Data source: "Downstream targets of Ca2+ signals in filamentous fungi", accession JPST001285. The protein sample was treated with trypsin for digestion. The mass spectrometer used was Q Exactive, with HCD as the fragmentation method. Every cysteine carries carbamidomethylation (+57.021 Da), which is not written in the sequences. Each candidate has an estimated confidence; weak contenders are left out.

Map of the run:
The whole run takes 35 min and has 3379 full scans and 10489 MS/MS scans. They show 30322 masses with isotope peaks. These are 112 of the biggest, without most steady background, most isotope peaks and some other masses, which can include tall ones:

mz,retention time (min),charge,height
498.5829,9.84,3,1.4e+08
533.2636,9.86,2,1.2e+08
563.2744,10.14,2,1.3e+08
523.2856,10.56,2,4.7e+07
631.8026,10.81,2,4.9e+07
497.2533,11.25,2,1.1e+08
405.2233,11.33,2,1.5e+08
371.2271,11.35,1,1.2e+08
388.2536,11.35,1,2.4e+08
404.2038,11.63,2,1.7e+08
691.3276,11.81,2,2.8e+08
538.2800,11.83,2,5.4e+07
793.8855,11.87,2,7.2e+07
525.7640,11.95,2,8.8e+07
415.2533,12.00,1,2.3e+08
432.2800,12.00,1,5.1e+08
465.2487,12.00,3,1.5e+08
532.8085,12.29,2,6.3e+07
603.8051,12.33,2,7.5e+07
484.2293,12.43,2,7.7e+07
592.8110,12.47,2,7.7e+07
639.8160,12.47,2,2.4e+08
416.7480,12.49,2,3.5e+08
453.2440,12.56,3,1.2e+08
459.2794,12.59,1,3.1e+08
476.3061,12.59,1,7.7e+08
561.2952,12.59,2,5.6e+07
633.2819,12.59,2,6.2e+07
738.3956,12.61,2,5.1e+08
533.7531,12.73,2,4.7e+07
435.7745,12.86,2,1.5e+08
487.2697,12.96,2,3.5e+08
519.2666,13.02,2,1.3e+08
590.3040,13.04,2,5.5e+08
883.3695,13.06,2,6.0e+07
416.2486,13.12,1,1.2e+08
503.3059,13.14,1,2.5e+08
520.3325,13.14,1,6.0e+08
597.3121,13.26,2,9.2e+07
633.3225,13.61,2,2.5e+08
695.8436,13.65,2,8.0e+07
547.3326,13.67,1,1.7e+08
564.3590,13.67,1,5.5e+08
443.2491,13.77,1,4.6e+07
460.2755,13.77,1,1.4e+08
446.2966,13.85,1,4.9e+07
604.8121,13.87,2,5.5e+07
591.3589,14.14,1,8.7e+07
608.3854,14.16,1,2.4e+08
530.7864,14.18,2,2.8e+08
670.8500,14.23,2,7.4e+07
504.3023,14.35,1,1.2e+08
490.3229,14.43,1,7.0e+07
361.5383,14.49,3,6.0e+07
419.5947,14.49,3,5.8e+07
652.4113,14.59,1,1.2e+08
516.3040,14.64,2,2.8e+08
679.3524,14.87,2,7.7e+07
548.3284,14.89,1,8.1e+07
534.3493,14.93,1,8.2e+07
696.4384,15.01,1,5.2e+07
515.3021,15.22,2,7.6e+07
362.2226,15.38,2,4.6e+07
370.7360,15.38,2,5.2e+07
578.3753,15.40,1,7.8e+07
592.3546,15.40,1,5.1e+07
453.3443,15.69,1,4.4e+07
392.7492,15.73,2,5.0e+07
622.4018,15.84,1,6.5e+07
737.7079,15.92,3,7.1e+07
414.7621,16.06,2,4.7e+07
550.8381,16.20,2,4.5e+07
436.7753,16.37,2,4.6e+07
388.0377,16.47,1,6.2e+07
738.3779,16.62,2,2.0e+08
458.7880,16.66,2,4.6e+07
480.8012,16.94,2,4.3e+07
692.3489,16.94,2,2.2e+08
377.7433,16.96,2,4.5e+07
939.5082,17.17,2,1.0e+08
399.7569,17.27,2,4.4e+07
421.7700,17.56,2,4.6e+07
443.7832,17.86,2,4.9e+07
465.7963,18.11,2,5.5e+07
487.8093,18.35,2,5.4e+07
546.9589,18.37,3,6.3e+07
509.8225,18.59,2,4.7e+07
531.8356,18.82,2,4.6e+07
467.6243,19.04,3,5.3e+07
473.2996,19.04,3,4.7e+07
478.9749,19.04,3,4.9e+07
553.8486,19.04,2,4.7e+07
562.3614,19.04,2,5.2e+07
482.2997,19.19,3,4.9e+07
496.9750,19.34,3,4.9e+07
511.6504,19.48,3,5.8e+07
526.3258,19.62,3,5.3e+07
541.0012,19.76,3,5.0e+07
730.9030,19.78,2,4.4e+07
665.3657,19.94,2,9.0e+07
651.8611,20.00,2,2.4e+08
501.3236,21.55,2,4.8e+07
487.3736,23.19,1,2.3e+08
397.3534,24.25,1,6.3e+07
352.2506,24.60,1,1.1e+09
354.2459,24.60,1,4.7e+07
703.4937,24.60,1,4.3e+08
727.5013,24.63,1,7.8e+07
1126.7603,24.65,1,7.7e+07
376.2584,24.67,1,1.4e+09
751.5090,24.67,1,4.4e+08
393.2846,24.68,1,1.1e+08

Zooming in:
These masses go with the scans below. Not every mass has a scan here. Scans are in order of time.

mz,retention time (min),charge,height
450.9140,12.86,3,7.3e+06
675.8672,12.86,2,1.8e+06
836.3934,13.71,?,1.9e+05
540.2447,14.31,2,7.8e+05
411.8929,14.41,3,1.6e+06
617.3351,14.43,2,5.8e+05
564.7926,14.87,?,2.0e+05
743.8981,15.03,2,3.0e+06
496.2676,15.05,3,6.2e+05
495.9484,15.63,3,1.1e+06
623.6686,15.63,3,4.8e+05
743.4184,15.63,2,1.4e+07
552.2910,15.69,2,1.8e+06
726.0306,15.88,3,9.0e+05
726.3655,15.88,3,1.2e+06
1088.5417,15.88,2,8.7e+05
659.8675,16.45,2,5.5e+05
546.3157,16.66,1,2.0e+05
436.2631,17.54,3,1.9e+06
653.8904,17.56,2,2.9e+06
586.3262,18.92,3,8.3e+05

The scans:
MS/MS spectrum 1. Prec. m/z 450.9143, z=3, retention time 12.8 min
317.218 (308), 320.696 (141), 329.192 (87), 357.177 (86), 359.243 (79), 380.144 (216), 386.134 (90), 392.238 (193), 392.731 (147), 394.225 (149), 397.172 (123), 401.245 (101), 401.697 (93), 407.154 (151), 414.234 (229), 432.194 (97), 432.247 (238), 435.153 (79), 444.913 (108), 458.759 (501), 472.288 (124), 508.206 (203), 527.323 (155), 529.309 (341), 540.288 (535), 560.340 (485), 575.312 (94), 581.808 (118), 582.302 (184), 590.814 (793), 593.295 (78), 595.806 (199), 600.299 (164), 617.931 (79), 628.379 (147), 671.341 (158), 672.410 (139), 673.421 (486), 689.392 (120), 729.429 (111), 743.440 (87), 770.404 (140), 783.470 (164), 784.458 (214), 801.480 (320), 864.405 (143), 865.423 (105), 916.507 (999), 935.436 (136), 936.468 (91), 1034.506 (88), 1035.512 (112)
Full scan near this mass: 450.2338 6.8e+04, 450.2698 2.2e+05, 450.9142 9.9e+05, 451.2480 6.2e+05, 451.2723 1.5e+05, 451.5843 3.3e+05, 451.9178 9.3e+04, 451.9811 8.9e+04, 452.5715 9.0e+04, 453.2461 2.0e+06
First choice: AVTYDQIKDAVK (firm, 99%)
Explained peaks:
- y3+, 317.22
- int DQI, 357.18
- int TYD, 380.14
- y7-H2O++, 392.24
- y7-NH3++, 392.73
- y7++, 401.25
- int YDQ, 407.15
- y4-H2O+, 414.23
- y4+, 432.25
- parent-H2O+++, 444.91
- y8++, 458.76
- int TYDQ, 508.21
- y9++, 540.29
- y5+, 560.34
- y10-H2O++, 581.81
- y10-NH3++, 582.30
- y10++, 590.81
- y6+, 673.42
- y7-H2O+, 783.47
- y7-NH3+, 784.46
- y7+, 801.48
- y8+, 916.51
- b9+, 1034.51
- b9+ isotope, 1035.51

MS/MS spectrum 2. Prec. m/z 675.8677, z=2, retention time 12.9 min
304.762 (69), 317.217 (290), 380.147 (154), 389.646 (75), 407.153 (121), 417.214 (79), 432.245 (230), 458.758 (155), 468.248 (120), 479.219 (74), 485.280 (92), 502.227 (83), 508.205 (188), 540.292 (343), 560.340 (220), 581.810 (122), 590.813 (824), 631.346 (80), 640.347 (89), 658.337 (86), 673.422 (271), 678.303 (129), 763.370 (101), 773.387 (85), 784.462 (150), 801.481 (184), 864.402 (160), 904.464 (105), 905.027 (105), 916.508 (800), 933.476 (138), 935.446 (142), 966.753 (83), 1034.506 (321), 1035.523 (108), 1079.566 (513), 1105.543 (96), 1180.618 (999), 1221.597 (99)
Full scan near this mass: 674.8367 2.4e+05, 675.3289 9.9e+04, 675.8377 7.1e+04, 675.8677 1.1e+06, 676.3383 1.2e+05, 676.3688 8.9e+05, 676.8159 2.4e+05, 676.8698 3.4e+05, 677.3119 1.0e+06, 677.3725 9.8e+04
The same neutral mass as scan 1, in a different charge state and at about the same time. Shared peaks include scan 1's y4+, y5+, y6+, y7+, y8+, y8++, y9++ and y10++.
First choice: AVTYDQIKDAVK (firm, 99%)
Explained peaks:
- y3+, 317.22
- int TYD, 380.15
- int YDQ, 407.15
- b4-H2O+, 417.21
- y4+, 432.25
- y8++, 458.76
- int TYDQ, 508.21
- y9++, 540.29
- y5+, 560.34
- y10-H2O++, 581.81
- y10++, 590.81
- y11-H2O++, 631.35
- y11++, 640.35
- y6+, 673.42
- b6+, 678.30
- b7-H2O+, 773.39
- y7-NH3+, 784.46
- y7+, 801.48
- y8+, 916.51
- b9+, 1034.51
- y9+, 1079.57
- b10+, 1105.54
- y10+, 1180.62

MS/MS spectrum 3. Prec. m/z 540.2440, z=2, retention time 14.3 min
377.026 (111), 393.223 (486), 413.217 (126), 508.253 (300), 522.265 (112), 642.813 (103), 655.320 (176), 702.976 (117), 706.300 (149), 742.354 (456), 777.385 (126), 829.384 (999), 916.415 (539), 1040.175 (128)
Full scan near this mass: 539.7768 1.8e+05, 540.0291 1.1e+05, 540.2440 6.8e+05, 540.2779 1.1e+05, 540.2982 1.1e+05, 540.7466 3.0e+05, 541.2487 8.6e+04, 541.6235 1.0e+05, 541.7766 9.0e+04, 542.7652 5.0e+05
First choice: YSSSFDAFR (firm, 99%)
Explained peaks:
- y3+, 393.22
- y4+, 508.25
- y5+, 655.32
- y6+, 742.35
- y7+, 829.38
- y8+, 916.42

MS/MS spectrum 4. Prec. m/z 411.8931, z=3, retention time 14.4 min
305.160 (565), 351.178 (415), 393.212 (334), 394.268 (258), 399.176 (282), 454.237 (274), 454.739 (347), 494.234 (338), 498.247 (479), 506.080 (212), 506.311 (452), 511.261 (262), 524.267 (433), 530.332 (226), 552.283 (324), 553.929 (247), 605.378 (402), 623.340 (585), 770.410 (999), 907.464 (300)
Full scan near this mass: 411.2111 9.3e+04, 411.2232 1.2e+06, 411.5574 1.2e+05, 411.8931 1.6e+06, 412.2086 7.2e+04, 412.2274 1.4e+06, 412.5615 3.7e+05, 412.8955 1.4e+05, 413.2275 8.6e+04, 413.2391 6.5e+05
First choice: LVNHFVTEFK (firm, 99%)
Explained peaks:
- int VNH, 351.18
- int NHF, 399.18
- y7++, 454.24
- int VNHF, 498.25
- y8++, 511.26
- y4+, 524.27
- y9-NH3++, 552.28
- y5+, 623.34
- y6+, 770.41
- y7+, 907.46

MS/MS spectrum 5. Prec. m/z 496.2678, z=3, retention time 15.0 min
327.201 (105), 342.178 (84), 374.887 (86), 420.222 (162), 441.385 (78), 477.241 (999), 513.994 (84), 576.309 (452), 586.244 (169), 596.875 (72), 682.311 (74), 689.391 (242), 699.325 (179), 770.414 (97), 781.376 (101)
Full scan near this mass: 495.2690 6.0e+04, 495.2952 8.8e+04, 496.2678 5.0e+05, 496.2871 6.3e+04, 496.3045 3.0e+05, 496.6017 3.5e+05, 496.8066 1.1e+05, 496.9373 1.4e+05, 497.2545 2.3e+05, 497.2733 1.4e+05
First choice: NQVDEIVLVGGSTR (firm, 99%)
Explained peaks:
- int LVGG, 327.20
- b3+, 342.18
- y4+, 420.22
- y5+, 477.24
- y6+, 576.31
- b5+, 586.24
- b6-NH3+, 682.31
- y7+, 689.39
- b6+, 699.33
- b7-NH3+, 781.38

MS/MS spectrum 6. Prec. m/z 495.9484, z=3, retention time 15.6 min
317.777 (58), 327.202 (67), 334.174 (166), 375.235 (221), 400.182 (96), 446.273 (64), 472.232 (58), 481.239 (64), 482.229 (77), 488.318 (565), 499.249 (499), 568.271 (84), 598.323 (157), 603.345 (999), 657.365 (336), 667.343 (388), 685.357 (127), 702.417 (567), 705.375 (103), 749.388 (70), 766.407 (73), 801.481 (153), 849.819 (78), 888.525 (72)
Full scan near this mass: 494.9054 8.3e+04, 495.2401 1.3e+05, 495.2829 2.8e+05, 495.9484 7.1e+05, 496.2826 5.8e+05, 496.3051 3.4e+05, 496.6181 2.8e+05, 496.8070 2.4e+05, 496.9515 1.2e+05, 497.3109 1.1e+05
First choice: VPTSNVSVVDLTVR (firm, 98%)
Explained peaks:
- y3+, 375.24
- int PTSN, 400.18
- b5-H2O+, 481.24
- b5-NH3+, 482.23
- y4+, 488.32
- b5+, 499.25
- b6+, 598.32
- y5+, 603.35
- b7-H2O+, 667.34
- b7+, 685.36
- y6+, 702.42
- b8-H2O+, 766.41
- y7+, 801.48
- y8+, 888.53

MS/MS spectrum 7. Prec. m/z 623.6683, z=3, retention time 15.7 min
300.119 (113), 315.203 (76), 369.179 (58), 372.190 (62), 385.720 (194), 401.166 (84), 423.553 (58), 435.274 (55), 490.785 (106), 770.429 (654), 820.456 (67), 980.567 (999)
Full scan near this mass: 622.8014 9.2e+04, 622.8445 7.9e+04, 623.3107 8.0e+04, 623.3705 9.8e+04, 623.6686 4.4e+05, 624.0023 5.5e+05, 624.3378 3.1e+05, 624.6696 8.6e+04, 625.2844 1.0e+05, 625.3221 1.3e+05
First choice: GAAATTSETVPIPTHFIR (tentative, 60%)
Explained peaks:
- b5+, 372.19
- y6++, 385.72
- y3+, 435.27
- y8++, 490.79
- y6+, 770.43
- y8+, 980.57

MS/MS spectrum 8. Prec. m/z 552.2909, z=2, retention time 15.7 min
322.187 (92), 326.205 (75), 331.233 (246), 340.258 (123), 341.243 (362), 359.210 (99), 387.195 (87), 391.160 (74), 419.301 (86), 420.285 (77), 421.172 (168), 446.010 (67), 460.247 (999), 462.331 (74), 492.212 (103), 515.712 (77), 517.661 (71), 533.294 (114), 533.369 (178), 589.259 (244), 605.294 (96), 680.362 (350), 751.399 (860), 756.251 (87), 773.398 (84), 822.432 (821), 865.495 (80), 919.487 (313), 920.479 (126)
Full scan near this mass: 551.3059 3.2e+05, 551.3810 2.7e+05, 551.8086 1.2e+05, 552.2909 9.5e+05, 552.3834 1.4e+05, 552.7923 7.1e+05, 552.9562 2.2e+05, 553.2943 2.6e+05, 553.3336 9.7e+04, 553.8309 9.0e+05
First choice: [Acetyl]-AAPAAFSDIAK (firm, 99%)
Explained peaks:
- y3+, 331.23
- int AFSD, 421.17
- y9++, 460.25
- y5+, 533.29
- int PAAFSD, 589.26
- y6+, 680.36
- y7+, 751.40
- y8+, 822.43
- y9+, 919.49

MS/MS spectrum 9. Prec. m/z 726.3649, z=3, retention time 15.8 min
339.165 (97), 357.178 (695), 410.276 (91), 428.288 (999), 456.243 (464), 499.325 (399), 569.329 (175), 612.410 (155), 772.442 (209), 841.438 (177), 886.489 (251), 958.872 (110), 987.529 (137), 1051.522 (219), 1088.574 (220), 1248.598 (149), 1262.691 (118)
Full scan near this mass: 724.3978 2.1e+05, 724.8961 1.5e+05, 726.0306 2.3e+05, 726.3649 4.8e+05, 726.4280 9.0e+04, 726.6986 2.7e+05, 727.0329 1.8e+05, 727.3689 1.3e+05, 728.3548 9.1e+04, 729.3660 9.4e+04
First choice: DIQVLSNASCTTNCLAPLAK with an M+1 precursor (firm, 99%)
Explained peaks:
- b3-H2O+, 339.17
- b3+, 357.18
- y4-H2O+, 410.28
- y4+, 428.29
- b4+, 456.24
- y5+, 499.33
- b5+, 569.33
- y6+, 612.41
- y7+, 772.44
- b8+, 841.44
- y8+, 886.49
- y9+, 987.53
- y10+, 1088.57
- y11+, 1248.60

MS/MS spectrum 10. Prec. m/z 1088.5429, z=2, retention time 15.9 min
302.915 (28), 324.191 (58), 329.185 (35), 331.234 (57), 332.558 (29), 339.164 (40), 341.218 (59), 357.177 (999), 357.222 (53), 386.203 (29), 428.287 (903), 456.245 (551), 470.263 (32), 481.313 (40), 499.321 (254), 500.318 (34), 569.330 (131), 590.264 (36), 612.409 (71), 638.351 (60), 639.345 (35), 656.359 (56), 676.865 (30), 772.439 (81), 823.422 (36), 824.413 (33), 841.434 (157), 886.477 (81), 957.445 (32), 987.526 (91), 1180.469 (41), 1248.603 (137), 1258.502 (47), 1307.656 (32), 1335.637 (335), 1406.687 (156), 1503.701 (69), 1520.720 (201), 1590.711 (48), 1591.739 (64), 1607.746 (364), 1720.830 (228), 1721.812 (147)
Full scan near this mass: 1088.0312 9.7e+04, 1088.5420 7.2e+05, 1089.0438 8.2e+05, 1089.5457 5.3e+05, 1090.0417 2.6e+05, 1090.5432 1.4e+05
First choice: DIQVLSNASCTTNCLAPLAK (firm, 99%)
Explained peaks:
- a3+, 329.19
- y3+, 331.23
- b3-H2O+, 339.16
- int IQV, 341.22
- b3+, 357.18
- int LSNA, 386.20
- y4+, 428.29
- b4+, 456.25
- y5+, 499.32
- b5+, 569.33
- y6+, 612.41
- b6-H2O+, 638.35
- b6+, 656.36
- y7+, 772.44
- b8-H2O+, 823.42
- b8-NH3+, 824.41
- b8+, 841.43
- y8+, 886.48
- y9+, 987.53
- y11+, 1248.60
- y12+, 1335.64
- y13+, 1406.69
- y14-NH3+, 1503.70
- y14+, 1520.72
- y15-NH3+, 1590.71
- y15+, 1607.75
- y16+, 1720.83

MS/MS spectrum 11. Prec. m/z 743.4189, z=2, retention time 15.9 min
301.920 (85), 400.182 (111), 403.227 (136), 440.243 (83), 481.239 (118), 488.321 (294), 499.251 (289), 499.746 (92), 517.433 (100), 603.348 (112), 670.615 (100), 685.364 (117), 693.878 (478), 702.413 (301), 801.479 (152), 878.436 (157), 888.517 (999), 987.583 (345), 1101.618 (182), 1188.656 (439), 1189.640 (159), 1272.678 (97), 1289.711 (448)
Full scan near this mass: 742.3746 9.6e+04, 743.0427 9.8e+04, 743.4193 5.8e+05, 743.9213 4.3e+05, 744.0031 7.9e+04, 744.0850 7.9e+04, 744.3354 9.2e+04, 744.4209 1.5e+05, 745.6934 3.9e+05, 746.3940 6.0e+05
Same neutral mass as scan 6, in a different charge state and at about the same time. Shared peaks include that scan's b5+, b7+, y4+, y5+, y6+, y7+ and y8+.
First choice: VPTSNVSVVDLTVR (firm, 99%)
Explained peaks:
- int PTSN, 400.18
- b5-H2O+, 481.24
- y4+, 488.32
- b5+, 499.25
- y5+, 603.35
- b7+, 685.36
- y13++, 693.88
- y6+, 702.41
- y7+, 801.48
- y8+, 888.52
- y9+, 987.58
- y10+, 1101.62
- y11+, 1188.66
- y12-NH3+, 1272.68
- y12+, 1289.71

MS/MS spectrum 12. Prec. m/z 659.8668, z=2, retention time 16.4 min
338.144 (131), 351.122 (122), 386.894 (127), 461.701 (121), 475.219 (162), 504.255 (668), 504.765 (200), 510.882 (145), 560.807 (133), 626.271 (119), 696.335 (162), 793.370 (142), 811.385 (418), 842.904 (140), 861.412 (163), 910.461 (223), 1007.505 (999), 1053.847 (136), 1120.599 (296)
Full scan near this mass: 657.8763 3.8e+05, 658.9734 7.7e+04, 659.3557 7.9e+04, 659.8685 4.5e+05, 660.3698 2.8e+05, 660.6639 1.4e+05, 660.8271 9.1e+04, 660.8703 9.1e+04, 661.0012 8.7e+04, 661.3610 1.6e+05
First choice: VVLPVDYVTADK (good, 90%)
Explained peaks:
- int PVDY, 475.22
- y9++, 504.26
- y10++, 560.81
- y7-H2O+, 793.37
- y7+, 811.39
- y8+, 910.46
- y9+, 1007.51
- y10+, 1120.60

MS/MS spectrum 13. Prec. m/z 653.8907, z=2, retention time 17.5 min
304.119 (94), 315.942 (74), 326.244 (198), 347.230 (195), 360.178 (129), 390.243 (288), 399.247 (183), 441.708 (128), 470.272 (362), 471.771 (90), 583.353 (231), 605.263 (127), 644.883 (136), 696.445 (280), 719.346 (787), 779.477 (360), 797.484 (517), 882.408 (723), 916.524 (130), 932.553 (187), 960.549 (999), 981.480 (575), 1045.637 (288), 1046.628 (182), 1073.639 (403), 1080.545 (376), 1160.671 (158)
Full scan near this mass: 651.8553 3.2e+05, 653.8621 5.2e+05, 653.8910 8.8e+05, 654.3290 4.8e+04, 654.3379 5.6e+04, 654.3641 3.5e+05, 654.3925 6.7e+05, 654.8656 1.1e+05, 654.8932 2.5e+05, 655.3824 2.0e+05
First choice: RVVDLITYISK (firm, 99%)
Explained peaks:
- y3+, 347.23
- b7-H2O++, 390.24
- b7++, 399.25
- b4+, 470.27
- b8-H2O++, 471.77
- b5+, 583.35
- parent-H2O++, 644.88
- b6+, 696.45
- b7-H2O+, 779.48
- b7+, 797.48
- a8+, 932.55
- b8+, 960.55
- a9+, 1045.64
- b9+, 1073.64
- b10+, 1160.67

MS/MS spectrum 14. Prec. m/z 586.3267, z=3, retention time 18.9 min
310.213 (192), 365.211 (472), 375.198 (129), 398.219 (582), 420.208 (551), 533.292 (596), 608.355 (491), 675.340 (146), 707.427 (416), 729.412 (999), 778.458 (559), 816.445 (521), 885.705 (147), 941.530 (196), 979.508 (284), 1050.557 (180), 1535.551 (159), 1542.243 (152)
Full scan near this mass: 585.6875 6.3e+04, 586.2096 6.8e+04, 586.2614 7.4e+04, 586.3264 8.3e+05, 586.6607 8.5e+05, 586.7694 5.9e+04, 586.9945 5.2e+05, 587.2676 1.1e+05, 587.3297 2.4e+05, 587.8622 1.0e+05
First choice: IHFPLVAYSPVISADK (firm, 99%)
Explained peaks:
- int PLV, 310.21
- y7++, 365.21
- b3+, 398.22
- y4+, 420.21
- y5+, 533.29
- b5+, 608.36
- b6+, 707.43
- y7+, 729.41
- b7+, 778.46
- y8+, 816.45
- b8+, 941.53
- y9+, 979.51

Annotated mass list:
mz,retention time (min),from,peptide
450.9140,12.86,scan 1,AVTYDQIKDAVK
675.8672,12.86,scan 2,AVTYDQIKDAVK
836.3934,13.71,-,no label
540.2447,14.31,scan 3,YSSSFDAFR
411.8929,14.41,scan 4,LVNHFVTEFK
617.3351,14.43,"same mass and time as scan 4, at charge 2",LVNHFVTEFK
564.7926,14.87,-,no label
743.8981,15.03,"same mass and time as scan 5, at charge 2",NQVDEIVLVGGSTR
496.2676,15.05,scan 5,NQVDEIVLVGGSTR
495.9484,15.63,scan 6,VPTSNVSVVDLTVR
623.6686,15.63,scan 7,GAAATTSETVPIPTHFIR (uncertain)
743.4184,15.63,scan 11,VPTSNVSVVDLTVR
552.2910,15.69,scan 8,[Acetyl]-AAPAAFSDIAK
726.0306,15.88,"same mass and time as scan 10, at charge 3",DIQVLSNASCTTNCLAPLAK
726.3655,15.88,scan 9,DIQVLSNASCTTNCLAPLAK with an M+1 precursor
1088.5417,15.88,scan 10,DIQVLSNASCTTNCLAPLAK
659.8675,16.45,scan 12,VVLPVDYVTADK
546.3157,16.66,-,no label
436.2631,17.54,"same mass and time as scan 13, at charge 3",RVVDLITYISK
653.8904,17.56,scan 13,RVVDLITYISK
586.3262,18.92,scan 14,IHFPLVAYSPVISADK